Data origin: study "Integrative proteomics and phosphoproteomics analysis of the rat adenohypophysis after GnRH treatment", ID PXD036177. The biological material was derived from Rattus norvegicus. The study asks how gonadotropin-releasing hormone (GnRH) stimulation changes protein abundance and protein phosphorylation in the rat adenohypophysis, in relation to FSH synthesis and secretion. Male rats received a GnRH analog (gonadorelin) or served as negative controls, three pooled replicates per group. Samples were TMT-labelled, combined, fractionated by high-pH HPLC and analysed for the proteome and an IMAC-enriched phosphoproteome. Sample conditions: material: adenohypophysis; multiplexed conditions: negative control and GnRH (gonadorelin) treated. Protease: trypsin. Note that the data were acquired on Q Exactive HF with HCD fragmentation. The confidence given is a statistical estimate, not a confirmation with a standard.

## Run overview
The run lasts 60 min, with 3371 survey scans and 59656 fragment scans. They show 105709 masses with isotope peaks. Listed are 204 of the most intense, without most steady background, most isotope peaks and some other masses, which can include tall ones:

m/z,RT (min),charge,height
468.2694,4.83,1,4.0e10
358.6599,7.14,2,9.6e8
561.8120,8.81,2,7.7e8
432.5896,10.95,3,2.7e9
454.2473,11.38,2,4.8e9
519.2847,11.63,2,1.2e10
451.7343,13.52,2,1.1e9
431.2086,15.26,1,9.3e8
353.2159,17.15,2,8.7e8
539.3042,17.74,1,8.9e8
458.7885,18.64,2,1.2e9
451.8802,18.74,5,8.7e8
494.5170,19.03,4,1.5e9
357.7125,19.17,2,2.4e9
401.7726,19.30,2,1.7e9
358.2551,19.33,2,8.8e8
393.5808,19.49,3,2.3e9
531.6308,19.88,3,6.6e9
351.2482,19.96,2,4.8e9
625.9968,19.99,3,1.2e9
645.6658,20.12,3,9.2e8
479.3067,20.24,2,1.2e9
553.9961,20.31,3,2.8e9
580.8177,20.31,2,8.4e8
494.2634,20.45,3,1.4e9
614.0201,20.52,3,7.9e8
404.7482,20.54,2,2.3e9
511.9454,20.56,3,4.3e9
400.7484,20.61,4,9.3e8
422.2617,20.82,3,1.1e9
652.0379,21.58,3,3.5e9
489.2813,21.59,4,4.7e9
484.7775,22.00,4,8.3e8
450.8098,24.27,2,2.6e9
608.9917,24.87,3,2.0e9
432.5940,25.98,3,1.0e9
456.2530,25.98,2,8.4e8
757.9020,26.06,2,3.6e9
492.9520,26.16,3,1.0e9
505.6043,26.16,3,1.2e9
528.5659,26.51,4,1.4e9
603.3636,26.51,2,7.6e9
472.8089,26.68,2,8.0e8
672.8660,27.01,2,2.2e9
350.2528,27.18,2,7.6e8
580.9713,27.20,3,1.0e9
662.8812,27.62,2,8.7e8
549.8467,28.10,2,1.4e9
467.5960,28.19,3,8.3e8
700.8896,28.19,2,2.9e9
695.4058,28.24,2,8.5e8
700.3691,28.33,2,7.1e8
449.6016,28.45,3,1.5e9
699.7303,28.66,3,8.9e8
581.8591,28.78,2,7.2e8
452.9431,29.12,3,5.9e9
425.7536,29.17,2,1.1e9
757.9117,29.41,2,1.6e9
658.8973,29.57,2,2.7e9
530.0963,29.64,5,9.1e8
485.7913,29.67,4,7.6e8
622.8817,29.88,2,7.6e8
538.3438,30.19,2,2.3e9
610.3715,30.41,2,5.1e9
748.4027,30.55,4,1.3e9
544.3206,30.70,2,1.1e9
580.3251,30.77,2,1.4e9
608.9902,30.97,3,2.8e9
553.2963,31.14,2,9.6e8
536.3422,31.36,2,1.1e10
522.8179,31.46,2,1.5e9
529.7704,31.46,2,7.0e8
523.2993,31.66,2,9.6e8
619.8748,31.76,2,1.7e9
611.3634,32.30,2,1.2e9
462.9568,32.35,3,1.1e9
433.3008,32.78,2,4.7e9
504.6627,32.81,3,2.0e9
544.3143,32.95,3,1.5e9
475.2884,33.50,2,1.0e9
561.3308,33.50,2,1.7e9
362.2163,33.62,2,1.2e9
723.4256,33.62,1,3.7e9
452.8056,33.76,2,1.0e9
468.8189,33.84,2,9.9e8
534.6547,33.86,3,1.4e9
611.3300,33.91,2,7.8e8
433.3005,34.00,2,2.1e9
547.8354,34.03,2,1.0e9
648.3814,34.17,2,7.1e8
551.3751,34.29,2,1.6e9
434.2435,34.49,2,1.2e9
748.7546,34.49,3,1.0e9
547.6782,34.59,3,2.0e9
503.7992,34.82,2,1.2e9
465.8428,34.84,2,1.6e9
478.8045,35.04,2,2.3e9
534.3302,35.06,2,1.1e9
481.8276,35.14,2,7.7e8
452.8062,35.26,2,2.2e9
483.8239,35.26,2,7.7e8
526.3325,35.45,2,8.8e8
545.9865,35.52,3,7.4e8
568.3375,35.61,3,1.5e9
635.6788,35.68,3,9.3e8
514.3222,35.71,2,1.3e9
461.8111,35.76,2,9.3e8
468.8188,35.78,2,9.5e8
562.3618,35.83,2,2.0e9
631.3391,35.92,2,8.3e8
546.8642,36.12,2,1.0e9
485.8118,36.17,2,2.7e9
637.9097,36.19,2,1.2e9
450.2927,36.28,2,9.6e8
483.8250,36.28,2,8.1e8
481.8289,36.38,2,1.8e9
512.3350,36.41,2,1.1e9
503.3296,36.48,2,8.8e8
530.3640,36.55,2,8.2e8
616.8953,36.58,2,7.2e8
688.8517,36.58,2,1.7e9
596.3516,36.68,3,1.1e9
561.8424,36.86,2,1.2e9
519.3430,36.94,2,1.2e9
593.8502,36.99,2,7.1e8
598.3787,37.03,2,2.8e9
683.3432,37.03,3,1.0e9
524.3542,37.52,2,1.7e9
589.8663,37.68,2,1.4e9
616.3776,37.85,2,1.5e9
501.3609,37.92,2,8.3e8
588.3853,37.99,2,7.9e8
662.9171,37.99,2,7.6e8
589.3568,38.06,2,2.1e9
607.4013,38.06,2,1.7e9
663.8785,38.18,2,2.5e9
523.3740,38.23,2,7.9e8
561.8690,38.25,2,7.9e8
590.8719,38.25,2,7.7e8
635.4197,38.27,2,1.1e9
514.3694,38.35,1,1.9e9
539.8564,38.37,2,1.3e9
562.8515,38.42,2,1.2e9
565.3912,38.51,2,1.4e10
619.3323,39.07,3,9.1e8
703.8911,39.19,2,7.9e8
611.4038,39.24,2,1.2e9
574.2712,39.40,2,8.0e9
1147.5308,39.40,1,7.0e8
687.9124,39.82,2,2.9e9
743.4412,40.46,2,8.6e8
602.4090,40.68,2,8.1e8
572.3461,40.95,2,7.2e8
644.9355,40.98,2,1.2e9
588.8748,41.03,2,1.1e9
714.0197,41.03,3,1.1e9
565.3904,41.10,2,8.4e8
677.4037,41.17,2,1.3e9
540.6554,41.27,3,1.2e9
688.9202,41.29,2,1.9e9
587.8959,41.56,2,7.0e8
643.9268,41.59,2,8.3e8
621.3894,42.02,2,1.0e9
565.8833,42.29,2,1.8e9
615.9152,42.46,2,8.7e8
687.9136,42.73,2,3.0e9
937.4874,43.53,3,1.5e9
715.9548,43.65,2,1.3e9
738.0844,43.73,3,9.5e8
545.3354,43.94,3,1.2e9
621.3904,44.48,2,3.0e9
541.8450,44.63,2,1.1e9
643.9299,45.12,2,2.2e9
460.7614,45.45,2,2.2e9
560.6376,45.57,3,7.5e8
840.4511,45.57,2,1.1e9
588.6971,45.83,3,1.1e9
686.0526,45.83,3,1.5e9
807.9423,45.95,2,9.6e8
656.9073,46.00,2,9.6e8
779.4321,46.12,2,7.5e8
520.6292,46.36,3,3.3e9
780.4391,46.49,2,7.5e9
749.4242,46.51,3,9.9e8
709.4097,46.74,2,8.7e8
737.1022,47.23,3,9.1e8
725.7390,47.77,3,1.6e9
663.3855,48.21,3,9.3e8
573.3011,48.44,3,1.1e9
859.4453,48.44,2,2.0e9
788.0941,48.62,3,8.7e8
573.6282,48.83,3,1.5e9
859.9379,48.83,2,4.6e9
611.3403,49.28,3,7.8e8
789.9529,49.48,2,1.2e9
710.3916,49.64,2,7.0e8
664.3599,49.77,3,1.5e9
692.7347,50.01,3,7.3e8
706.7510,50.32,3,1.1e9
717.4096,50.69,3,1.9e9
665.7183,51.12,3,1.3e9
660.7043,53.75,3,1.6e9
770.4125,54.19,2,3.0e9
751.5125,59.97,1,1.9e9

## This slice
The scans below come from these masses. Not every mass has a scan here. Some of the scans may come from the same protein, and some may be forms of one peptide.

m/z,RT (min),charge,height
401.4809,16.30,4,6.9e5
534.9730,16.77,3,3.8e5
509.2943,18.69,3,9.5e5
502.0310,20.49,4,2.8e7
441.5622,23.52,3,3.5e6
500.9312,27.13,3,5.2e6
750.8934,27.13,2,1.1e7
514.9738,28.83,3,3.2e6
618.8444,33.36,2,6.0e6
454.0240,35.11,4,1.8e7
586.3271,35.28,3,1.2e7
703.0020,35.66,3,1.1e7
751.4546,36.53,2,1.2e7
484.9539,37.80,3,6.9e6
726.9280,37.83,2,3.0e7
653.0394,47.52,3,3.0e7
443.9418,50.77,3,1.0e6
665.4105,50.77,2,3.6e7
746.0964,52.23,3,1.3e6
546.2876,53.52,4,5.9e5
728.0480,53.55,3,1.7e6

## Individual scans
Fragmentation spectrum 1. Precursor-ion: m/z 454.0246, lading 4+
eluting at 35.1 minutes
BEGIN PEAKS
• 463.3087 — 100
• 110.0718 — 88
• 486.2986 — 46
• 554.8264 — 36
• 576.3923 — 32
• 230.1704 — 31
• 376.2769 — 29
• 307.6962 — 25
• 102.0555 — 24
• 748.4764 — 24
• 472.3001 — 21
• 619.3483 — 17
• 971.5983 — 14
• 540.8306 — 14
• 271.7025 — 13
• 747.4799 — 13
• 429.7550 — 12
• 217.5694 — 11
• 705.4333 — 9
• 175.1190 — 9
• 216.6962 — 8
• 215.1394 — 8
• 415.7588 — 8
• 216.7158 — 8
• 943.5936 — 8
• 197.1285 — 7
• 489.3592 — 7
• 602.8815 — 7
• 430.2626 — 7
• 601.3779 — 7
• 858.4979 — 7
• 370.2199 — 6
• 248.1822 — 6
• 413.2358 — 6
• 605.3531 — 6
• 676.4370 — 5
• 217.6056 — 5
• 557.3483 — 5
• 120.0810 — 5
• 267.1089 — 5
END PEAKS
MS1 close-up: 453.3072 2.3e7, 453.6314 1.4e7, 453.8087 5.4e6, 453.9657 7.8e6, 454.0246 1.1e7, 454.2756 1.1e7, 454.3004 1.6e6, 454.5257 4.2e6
Fragment matches: y1 +K(tmt) (376.2769), y2 +S (463.3087), y3 +I (576.3923), y4 +E (705.4333), b3++ +(tmt)-IRD (307.6962), b5 +PF (858.4979), b5++ (429.7550), b6 +I (971.5983), b6++ (486.2986), b7++ +H (554.8264), b7+++ (370.2199), b8++ +E (619.3483), b8+++ (413.2358), a6 (943.5936), int HE (267.1089), immonium E (102.0555), immonium H (110.0718), immonium F (120.0810), cleaved tag (230.1704)
Putative IDs:
1) (tmt)-IRDPFIHEISK(tmt) (0.99)

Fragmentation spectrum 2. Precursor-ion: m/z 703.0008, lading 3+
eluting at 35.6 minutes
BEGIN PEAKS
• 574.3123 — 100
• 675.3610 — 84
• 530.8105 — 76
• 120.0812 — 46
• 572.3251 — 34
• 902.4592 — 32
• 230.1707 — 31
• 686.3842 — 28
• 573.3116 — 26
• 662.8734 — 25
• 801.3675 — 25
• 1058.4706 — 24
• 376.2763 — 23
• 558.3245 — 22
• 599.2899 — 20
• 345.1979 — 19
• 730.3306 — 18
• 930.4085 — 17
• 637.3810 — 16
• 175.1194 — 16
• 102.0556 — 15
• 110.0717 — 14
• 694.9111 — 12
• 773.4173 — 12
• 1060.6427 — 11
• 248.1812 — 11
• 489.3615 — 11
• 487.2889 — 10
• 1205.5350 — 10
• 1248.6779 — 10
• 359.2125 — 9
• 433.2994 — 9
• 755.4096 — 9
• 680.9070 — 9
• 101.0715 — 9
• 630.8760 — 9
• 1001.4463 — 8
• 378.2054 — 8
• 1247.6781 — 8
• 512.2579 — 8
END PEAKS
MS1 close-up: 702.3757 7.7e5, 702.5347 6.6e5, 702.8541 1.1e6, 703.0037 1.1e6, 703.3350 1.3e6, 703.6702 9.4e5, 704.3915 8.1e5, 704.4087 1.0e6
Fragment matches: y1 +R (175.1194), y4 +HAE (512.2579), y5 +S (599.2899), y6 +M (730.3306), y7 +A (801.3675), y8 +E (930.4085), y9 +A (1001.4463), y10 +G (1058.4706), y11 +F (1205.5350), b2 +(tmt)-AW (487.2889), b3 +A (558.3245), b4 +Q (686.3842), b5 +S (773.4173), b6 +E (902.4592), b5-H2O (755.4096), immonium Q (101.0715), immonium E (102.0556), immonium H (110.0717), immonium F (120.0812), cleaved tag (230.1707)
Putative IDs:
1) (tmt)-AWAQSEFGAEAMSHAER (0.99)

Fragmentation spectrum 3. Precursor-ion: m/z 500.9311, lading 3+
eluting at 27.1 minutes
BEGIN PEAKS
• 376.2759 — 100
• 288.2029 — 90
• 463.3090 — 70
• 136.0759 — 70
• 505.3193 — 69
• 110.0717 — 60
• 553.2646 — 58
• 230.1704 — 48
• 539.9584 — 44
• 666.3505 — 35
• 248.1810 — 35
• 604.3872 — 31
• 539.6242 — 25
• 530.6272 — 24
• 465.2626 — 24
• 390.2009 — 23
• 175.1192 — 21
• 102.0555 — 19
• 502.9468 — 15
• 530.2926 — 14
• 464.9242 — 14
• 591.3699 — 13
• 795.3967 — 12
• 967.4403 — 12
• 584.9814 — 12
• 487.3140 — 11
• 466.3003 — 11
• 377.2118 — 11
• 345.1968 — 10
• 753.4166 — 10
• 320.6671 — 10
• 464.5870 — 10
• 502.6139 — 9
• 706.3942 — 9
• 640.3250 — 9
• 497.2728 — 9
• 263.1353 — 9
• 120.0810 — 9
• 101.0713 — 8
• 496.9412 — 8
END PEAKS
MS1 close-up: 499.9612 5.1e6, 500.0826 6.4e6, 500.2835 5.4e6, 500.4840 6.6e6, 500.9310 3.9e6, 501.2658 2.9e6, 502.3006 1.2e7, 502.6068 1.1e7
Fragment matches: y1 +K(tmt) (376.2759), y2 +S (463.3090), y4 +GA (591.3699), y5 +D (706.3942), b1 +(tmt)-C(cam) (390.2009), b2 +Y (553.2646), b3 +L (666.3505), b4 +E (795.3967), b6 +DG (967.4403), immonium E (102.0555), immonium Y (136.0759), cleaved tag (230.1704)
Putative IDs:
1) (tmt)-C(cam)YLEDGASK(tmt) (0.99)

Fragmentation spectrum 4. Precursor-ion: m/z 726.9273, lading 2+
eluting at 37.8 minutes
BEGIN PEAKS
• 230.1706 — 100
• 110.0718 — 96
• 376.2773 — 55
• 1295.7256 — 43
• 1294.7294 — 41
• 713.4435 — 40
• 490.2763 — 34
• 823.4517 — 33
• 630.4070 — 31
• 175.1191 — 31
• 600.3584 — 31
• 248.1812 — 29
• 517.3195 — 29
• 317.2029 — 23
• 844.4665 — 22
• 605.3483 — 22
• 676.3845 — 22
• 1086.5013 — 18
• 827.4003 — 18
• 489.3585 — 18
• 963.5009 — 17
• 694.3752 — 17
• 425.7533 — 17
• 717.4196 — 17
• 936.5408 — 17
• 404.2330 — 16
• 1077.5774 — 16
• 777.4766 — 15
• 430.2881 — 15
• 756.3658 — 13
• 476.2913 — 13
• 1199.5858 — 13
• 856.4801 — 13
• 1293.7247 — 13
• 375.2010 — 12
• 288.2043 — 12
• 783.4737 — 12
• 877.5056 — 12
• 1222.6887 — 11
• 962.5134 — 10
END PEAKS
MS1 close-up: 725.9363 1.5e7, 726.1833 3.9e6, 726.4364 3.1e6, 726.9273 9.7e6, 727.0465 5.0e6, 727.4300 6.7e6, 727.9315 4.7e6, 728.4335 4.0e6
Fragment matches: y1 +K(tmt) (376.2773), y4 +GGD (605.3483), y5 +A (676.3845), y6 +F (823.4517), y7 +I (936.5408), b1 +(tmt)-S (317.2029), b2 +S (404.2330), b3 +I (517.3195), b4 +I (630.4070), b5 +F (777.4766), b9 (1077.5774), cleaved tag (230.1706)
Putative IDs:
1) (tmt)-SSIIFAGGDK(tmt) (0.99)
Likely also present: (tmt)-DLAALHEIC(cam)VAHSDELR [z=3] - y1 (175.1191), y2 (288.2043), b4 (600.3584), b5 (713.4435), y6 (756.3658), y7 (827.4003), y9 (1086.5013), y10 (1199.5858)

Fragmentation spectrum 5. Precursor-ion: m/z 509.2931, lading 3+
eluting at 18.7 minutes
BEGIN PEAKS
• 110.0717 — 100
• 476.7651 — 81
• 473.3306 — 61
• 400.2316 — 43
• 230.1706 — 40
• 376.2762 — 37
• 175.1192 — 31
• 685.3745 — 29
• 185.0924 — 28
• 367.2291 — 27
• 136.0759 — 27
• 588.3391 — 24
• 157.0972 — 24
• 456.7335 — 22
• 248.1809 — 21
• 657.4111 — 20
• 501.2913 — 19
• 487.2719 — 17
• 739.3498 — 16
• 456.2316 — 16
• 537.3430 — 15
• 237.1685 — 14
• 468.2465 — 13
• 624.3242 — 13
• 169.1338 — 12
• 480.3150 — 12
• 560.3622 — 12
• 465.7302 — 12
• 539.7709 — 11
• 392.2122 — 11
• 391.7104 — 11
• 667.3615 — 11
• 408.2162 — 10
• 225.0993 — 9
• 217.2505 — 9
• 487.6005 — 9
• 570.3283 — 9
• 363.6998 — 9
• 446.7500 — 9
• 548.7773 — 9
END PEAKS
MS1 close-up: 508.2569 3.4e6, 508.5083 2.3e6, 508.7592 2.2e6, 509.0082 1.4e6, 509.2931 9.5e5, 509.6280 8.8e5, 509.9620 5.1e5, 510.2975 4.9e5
Fragment matches: y1 +K(tmt) (376.2762), y2 +P (473.3306), y2++ (237.1685), y3 +S (560.3622), y4 +P (657.4111), b3 +(tmt)-SPS (501.2913), b5 +PS (685.3745), b5-H2O (667.3615), cleaved tag (230.1706)
Putative IDs:
1) (tmt)-SPSPSPSPSPK(tmt) (0.99)

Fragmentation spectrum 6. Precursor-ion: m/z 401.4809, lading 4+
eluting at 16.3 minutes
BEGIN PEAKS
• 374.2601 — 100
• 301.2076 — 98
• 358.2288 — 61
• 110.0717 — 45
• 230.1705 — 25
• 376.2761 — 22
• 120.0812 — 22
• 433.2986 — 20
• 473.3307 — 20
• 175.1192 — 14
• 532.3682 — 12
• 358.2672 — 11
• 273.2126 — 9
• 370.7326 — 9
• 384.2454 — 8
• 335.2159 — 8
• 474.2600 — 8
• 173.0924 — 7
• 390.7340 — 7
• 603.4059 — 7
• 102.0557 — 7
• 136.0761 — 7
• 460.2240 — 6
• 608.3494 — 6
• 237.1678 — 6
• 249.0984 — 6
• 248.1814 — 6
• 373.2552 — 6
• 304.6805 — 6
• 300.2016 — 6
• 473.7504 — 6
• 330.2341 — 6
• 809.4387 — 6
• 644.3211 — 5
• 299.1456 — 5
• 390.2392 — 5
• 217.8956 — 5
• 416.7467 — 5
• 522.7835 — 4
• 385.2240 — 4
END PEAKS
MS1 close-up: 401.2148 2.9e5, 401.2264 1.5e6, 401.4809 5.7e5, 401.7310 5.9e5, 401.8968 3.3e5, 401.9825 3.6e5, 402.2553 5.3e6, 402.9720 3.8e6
Fragment matches: y1 +K(tmt) (376.2761), y2 +P (473.3307), y2++ (237.1678), b2 +(tmt)-DN(deam) (460.2240), b3++ +H (299.1456), b5 +VI (809.4387), b6++ +H (473.7504), y1-H2O (358.2672), immonium H (110.0717), cleaved tag (230.1705)
Putative IDs:
1) (tmt)-DN(deam)HVIHPSPK(tmt) (0.65)

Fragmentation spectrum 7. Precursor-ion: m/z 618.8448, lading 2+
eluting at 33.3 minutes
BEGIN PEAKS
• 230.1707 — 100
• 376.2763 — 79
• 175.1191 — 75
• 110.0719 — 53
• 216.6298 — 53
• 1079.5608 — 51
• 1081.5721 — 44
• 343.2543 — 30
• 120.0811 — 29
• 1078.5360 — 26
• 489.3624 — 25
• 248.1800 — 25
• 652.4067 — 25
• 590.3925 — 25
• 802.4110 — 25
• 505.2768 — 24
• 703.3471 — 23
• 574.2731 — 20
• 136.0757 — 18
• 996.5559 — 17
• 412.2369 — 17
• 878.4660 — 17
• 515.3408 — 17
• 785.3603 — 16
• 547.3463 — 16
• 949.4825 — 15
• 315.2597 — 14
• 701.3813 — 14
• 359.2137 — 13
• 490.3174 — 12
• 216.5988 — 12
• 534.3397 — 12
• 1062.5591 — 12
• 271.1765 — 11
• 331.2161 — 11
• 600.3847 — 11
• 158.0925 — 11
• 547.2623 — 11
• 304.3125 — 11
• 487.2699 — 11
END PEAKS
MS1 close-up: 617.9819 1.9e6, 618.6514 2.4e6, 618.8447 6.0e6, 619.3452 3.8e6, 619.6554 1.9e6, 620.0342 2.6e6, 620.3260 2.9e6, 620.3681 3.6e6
Fragment matches: y1 +R (175.1191), y4 +VFL (534.3397), y8 (878.4660), b1 +(tmt)-E (359.2137), b5 (703.3471), b6 +V (802.4110), b7 +F (949.4825), b8 +L (1062.5591), y1-NH3 (158.0925), y2-NH3 (271.1765), a1 (331.2161), immonium F (120.0811), cleaved tag (230.1707)
Putative IDs:
1) (tmt)-ESGAEVFLR (0.99)

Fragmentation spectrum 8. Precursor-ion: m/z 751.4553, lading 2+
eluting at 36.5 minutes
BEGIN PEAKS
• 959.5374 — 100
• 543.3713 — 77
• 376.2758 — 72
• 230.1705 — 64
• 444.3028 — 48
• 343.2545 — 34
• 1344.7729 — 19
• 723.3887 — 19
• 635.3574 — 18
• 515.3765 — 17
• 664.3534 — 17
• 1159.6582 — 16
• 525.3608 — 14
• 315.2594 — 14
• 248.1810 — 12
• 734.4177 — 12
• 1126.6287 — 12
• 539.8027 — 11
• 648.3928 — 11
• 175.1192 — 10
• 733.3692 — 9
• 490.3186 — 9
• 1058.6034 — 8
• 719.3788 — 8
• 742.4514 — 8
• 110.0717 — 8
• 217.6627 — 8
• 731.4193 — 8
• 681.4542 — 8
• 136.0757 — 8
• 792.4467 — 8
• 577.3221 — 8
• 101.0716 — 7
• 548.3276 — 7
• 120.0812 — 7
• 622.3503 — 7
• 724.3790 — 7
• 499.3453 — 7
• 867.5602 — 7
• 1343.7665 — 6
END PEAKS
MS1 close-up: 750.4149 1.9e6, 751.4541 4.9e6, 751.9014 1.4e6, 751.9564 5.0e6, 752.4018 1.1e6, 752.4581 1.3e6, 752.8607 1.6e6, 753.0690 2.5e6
Fragment matches: y1 +K(tmt) (376.2758), y3 +GD (548.3276), y4 +S (635.3574), y5 +V (734.4177), y7 +PQ (959.5374), y8 +V (1058.6034), y9 +T (1159.6582), b1 +(tmt)-L (343.2545), b2 +T (444.3028), b3 +V (543.3713), b6 +PQV (867.5602), b9 +SGD (1126.6287), b3-H2O (525.3608), a1 (315.2594), a3 (515.3765), precursor-H2O++ (742.4514), immonium Q (101.0716), cleaved tag (230.1705)
Putative IDs:
1) (tmt)-LTVPQVSGDK(tmt) (0.99)

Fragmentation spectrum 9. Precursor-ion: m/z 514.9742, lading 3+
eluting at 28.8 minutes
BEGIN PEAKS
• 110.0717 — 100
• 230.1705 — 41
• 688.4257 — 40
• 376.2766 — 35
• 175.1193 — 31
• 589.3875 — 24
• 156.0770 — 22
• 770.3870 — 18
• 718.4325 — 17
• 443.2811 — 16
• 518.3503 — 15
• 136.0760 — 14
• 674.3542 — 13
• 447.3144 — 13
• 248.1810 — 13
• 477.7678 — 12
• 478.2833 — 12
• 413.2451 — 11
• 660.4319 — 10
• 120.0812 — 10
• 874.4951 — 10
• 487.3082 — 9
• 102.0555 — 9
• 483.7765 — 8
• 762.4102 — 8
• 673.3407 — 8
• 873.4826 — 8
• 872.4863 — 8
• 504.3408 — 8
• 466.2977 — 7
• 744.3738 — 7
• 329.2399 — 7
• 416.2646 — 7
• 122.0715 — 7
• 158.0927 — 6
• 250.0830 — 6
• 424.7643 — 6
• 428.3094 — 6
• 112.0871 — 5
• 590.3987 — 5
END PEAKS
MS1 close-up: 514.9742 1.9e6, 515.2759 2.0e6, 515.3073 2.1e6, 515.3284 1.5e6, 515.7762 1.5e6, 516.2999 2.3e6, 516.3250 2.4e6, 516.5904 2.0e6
Fragment matches: y1 +K(tmt) (376.2766), y2 +A (447.3144), y3 +A (518.3503), y4 +A (589.3875), y5 +E (718.4325), b2 +(tmt)-FT (478.2833), b4 +PL (688.4257), b5++ +H (413.2451), b6++ +E (477.7678), a4 (660.4319), immonium E (102.0555), immonium H (110.0717), immonium F (120.0812), cleaved tag (230.1705)
Putative IDs:
1) (tmt)-FTPLHEAAAK(tmt) (0.99)

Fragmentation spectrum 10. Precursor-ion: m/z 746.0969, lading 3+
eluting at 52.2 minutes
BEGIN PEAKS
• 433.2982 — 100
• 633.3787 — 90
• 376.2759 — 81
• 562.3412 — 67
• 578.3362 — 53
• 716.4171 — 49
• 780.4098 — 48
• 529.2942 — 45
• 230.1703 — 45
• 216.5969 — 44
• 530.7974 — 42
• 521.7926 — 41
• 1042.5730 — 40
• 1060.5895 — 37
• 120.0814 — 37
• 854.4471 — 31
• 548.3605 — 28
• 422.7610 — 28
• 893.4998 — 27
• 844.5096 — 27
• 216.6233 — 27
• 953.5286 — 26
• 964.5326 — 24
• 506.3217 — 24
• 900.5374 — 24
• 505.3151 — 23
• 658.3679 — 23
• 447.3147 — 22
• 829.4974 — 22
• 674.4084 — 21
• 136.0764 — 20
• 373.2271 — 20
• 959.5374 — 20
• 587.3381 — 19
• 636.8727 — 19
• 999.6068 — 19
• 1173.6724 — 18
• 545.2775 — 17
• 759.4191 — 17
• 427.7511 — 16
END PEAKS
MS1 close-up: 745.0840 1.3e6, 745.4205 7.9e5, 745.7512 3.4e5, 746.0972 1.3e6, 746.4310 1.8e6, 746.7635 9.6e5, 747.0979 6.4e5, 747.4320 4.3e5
Fragment matches: y1 +K(tmt) (376.2759), y2 +G (433.2982), y3 +E (562.3412), y4 +A (633.3787), y5 +M(ox) (780.4098), y6 +I (893.4998), y7 +A (964.5326), b2 +(tmt)-LY (506.3217), b4 +PA (674.4084), b6 +AV (844.5096), b7 +D (959.5374), b8 +T (1060.5895), b9 +I (1173.6724), y5-CH4SO (716.4171), y6-CH4SO (829.4974), y7-CH4SO (900.5374), y8-CH4SO (999.6068), b8-H2O (1042.5730), immonium Y (136.0764), cleaved tag (230.1703)
Putative IDs:
1) (tmt)-LYPAAVDTIVAIM(ox)AEGK(tmt) (0.99)

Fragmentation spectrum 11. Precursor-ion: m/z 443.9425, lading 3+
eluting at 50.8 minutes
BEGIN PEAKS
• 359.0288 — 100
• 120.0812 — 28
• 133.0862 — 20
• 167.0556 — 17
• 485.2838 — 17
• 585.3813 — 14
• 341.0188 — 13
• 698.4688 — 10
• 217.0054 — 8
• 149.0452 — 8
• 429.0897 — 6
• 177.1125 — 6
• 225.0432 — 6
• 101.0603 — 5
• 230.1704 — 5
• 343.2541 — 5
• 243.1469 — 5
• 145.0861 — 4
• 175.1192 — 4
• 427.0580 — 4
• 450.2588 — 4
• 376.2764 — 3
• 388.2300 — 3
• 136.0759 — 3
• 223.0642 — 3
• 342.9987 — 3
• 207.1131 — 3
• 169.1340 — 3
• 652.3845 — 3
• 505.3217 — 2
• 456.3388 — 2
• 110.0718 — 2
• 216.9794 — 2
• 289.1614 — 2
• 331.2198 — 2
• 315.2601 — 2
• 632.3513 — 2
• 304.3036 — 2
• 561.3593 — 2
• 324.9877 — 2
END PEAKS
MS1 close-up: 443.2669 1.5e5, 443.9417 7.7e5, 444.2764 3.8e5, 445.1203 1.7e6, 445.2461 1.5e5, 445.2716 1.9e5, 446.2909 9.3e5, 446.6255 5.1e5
Fragment matches: y1 +R (175.1192), y2 +N (289.1614), y2++ (145.0861), y3 +V (388.2300), y4 +P (485.2838), y4++ (243.1469), y5 +F (632.3513), b1 +(tmt)-L (343.2541), b2 +L (456.3388), b3 +E (585.3813), b4 +L (698.4688), a1 (315.2601), immonium F (120.0812), cleaved tag (230.1704)
Putative IDs:
1) (tmt)-LLELFPVNR (0.99)

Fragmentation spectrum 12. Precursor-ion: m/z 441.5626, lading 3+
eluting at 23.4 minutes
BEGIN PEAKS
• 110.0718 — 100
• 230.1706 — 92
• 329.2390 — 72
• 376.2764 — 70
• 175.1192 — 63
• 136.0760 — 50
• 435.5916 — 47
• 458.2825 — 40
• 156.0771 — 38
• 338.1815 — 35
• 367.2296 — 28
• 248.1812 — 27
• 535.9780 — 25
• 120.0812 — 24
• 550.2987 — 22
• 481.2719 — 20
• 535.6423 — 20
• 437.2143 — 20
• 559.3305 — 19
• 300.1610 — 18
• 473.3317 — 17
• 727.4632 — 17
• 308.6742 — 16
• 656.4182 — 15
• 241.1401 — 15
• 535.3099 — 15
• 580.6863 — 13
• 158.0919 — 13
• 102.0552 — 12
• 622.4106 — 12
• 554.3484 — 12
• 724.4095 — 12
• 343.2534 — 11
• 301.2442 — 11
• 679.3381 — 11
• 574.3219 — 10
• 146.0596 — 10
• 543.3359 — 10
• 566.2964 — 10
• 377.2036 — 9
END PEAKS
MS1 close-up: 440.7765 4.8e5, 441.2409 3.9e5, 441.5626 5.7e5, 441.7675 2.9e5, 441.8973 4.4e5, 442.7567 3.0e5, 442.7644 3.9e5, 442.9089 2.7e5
Fragment matches: y1 +R (175.1192), y3 +FD (437.2143), y4 +I (550.2987), y5 +E (679.3381), b1 +(tmt)-H (367.2296), b2 +N (481.2719), b2++ (241.1401), y1-NH3 (158.0919), immonium E (102.0552), immonium H (110.0718), immonium F (120.0812), immonium Y (136.0760), cleaved tag (230.1706)
Putative IDs:
1) (tmt)-HNYEIFDR (0.99)

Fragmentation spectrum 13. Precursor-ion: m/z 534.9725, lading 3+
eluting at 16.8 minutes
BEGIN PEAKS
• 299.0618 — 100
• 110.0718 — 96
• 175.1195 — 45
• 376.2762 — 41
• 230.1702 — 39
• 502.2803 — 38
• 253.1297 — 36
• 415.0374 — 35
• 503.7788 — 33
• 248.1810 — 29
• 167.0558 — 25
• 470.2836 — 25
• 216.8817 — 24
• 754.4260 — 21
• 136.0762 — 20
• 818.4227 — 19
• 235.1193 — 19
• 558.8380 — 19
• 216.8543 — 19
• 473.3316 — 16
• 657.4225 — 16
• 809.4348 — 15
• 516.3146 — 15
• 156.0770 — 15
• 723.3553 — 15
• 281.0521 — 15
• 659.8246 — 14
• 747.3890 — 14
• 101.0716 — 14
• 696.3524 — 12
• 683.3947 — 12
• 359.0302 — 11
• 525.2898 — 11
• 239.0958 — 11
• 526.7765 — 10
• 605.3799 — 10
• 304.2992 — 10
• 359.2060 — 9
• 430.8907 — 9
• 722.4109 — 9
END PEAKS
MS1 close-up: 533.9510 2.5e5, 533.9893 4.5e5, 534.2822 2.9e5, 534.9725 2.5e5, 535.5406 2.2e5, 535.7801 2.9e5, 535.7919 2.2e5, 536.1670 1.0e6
Fragment matches: y1 +K(tmt) (376.2762), y2 +P (473.3316), y4 +PS (657.4225), b4 (696.3524), b5 +I (809.4348), immonium H (110.0718), cleaved tag (230.1702)
Putative IDs:
1) (tmt)-DN(deam)HVIHPSPK(tmt) (0.50)

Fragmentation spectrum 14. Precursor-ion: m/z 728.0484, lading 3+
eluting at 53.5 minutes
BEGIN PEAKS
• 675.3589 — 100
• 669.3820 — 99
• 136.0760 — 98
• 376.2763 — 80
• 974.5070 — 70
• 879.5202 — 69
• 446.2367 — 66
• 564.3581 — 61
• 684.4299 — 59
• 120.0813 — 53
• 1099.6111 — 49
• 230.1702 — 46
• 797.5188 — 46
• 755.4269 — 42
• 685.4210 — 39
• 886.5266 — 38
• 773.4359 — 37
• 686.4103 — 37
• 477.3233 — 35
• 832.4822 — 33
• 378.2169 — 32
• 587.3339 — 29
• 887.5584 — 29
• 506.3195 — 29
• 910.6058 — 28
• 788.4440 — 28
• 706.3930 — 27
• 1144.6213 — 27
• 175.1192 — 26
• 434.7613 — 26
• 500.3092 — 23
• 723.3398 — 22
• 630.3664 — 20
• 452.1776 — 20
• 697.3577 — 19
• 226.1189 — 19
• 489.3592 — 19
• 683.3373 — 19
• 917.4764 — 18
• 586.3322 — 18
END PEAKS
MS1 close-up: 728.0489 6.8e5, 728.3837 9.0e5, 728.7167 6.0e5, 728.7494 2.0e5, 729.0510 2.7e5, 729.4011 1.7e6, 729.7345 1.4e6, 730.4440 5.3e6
Fragment matches: y1 +R (175.1192), y4 +PSS (446.2367), y6 +NY (723.3398), b4 (587.3339), b5 +V (686.4103), b6 +S (773.4359), b7 +L (886.5266), b5-NH3 (669.3820), b6-H2O (755.4269), immonium Y (136.0760), cleaved tag (230.1702)
Putative IDs:
1) (tmt)-NSGVVSLIEALM(ox)NYPSSR (0.90)

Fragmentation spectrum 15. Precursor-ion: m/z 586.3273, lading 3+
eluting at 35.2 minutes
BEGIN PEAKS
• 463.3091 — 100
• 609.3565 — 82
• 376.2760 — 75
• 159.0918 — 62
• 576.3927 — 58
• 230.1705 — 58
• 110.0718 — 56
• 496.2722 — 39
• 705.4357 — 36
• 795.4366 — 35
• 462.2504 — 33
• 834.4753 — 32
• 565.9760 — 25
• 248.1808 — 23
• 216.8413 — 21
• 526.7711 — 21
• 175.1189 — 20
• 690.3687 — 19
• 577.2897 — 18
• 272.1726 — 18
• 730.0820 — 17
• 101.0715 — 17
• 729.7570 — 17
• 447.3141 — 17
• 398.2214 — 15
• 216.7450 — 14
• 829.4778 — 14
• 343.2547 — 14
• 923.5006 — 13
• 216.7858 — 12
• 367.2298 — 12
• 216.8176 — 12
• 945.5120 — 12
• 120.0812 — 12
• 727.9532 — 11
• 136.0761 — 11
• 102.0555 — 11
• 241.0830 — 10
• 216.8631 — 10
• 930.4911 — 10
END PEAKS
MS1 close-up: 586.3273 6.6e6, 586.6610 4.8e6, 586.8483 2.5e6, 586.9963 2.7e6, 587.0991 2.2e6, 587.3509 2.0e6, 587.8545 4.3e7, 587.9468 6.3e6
Fragment matches: y1 +K(tmt) (376.2760), y2 +S (463.3091), y3 +L (576.3927), y4 +E (705.4357), y5 +E (834.4753), b1 +(tmt)-H (367.2298), b2 +E (496.2722), b3 +L (609.3565), b4 +W (795.4366), b4++ (398.2214), b5 +Q (923.5006), b5++ (462.2504), b6++ +E (526.7711), y6-NH3 (945.5120), immonium Q (101.0715), immonium E (102.0555), immonium H (110.0718), immonium W (159.0918), cleaved tag (230.1705)
Putative IDs:
1) (tmt)-HELWQEELSK(tmt) (0.99)

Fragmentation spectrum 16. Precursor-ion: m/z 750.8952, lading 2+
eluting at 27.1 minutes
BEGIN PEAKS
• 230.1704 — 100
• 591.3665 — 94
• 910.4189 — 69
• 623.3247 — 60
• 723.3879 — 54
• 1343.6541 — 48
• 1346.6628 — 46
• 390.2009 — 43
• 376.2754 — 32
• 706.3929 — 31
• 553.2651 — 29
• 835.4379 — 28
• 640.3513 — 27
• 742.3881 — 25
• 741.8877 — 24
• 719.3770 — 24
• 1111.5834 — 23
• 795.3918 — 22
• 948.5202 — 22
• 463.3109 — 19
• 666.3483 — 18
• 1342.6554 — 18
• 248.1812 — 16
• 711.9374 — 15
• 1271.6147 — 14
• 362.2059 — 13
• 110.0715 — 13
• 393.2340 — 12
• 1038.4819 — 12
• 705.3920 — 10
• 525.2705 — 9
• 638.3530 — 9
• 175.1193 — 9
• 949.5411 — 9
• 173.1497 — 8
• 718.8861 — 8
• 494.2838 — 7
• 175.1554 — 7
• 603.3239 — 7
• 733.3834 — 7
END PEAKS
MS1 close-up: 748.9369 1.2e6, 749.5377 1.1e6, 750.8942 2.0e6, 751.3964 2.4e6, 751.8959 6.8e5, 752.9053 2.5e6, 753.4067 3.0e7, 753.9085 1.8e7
The same neutral mass as scan 3, at another charge and at about the same time. The peaks in common include that scan's b1, b2, b3, b4, y1, y2, y4 and y5.
Fragment matches: y1 +K(tmt) (376.2754), y2 +S (463.3109), y4 +GA (591.3665), y5 +D (706.3929), y6 +E (835.4379), y7 +L (948.5202), y8 +Y (1111.5834), b1 +(tmt)-C(cam) (390.2009), b2 +Y (553.2651), b3 +L (666.3483), b4 +E (795.3918), b5 +D (910.4189), b7 +GA (1038.4819), a1 (362.2059), a2 (525.2705), a3 (638.3530), precursor-H2O++ (741.8877), cleaved tag (230.1704), precursor-H2O++ iso1 (742.3881)
Putative IDs:
1) (tmt)-C(cam)YLEDGASK(tmt) (0.99)

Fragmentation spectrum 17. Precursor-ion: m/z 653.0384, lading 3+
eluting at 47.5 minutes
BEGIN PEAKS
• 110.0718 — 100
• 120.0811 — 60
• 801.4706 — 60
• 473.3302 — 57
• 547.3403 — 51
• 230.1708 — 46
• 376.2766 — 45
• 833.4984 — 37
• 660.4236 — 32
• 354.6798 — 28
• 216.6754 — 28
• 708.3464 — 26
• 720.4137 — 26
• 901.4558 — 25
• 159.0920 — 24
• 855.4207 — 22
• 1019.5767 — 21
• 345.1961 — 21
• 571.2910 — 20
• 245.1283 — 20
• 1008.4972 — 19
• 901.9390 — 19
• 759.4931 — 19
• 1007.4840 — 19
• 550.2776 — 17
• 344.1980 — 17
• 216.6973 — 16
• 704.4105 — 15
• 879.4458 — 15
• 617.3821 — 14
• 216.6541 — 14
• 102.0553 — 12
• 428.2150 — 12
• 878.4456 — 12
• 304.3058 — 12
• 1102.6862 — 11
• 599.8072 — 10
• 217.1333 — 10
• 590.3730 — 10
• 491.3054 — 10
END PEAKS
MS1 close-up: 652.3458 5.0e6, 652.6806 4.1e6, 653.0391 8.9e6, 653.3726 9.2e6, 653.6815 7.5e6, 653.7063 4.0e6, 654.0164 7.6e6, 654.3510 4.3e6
Fragment matches: y1 +K(tmt) (376.2766), y3 +GN (547.3403), y4 +L (660.4236), y5 +V (759.4931), y8 +PFV (1102.6862), b1 +(tmt)-D (345.1961), b3 +PE (571.2910), b4 +H (708.3464), b4++ (354.6798), b5 +F (855.4207), b5++ (428.2150), b7++ +PF (550.2776), b8++ +V (599.8072), int FP-CO (217.1333), int FP (245.1283), int PFV (344.1980), immonium E (102.0553), immonium H (110.0718), immonium F (120.0811), cleaved tag (230.1708)
Putative IDs:
1) (tmt)-DPEHFPFVVLGNK(tmt) (0.99)

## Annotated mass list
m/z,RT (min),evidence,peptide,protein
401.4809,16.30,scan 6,(tmt)-DN(deam)HVIHPSPK(tmt) (uncertain),"Gpr108, if the peptide is right"
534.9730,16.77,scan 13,(tmt)-DN(deam)HVIHPSPK(tmt) (uncertain),"Gpr108, if the peptide is right"
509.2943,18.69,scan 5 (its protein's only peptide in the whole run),(tmt)-SPSPSPSPSPK(tmt),Rtp4 (rests on one peptide)
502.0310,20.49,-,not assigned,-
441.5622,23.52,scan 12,(tmt)-HNYEIFDR,RT1.D(u)
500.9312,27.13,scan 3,(tmt)-C(cam)YLEDGASK(tmt),Negr1
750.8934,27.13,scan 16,(tmt)-C(cam)YLEDGASK(tmt),Negr1
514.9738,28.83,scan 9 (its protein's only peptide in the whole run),(tmt)-FTPLHEAAAK(tmt),Tnks (rests on one peptide)
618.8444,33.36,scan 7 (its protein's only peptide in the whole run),(tmt)-ESGAEVFLR,Rnls (rests on one peptide)
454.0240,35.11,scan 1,(tmt)-IRDPFIHEISK(tmt),Gprasp2
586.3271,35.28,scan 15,(tmt)-HELWQEELSK(tmt),Kifap3
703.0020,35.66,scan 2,(tmt)-AWAQSEFGAEAMSHAER,Gprasp2
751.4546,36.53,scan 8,(tmt)-LTVPQVSGDK(tmt),Gpr108
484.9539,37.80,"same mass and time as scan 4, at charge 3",(tmt)-SSIIFAGGDK(tmt),Negr1
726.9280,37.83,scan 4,(tmt)-SSIIFAGGDK(tmt),Negr1
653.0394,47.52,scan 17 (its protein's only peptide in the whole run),(tmt)-DPEHFPFVVLGNK(tmt),Rab9b (rests on one peptide)
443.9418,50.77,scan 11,(tmt)-LLELFPVNR,Bzw2
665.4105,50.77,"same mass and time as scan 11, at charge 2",(tmt)-LLELFPVNR,Bzw2
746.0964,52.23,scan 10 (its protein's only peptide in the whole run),(tmt)-LYPAAVDTIVAIM(ox)AEGK(tmt),Mcts1 (rests on one peptide)
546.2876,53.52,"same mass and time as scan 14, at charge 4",(tmt)-NSGVVSLIEALM(ox)NYPSSR,Gprasp2
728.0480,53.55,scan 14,(tmt)-NSGVVSLIEALM(ox)NYPSSR,Gprasp2

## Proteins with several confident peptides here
- Scans 1, 2 and 14: 3 peptides of G protein-coupled receptor associated sorting protein 2 (Gprasp2, D4A542). These scans cover residues 131-147, 608-618 and 636-653 of its 836 residues.
- Scans 3, 4 and 16: 2 peptides of Neuronal growth regulator 1 (Negr1, Q9Z0J8). These scans cover residues 54-62 and 69-78 of its 348 residues.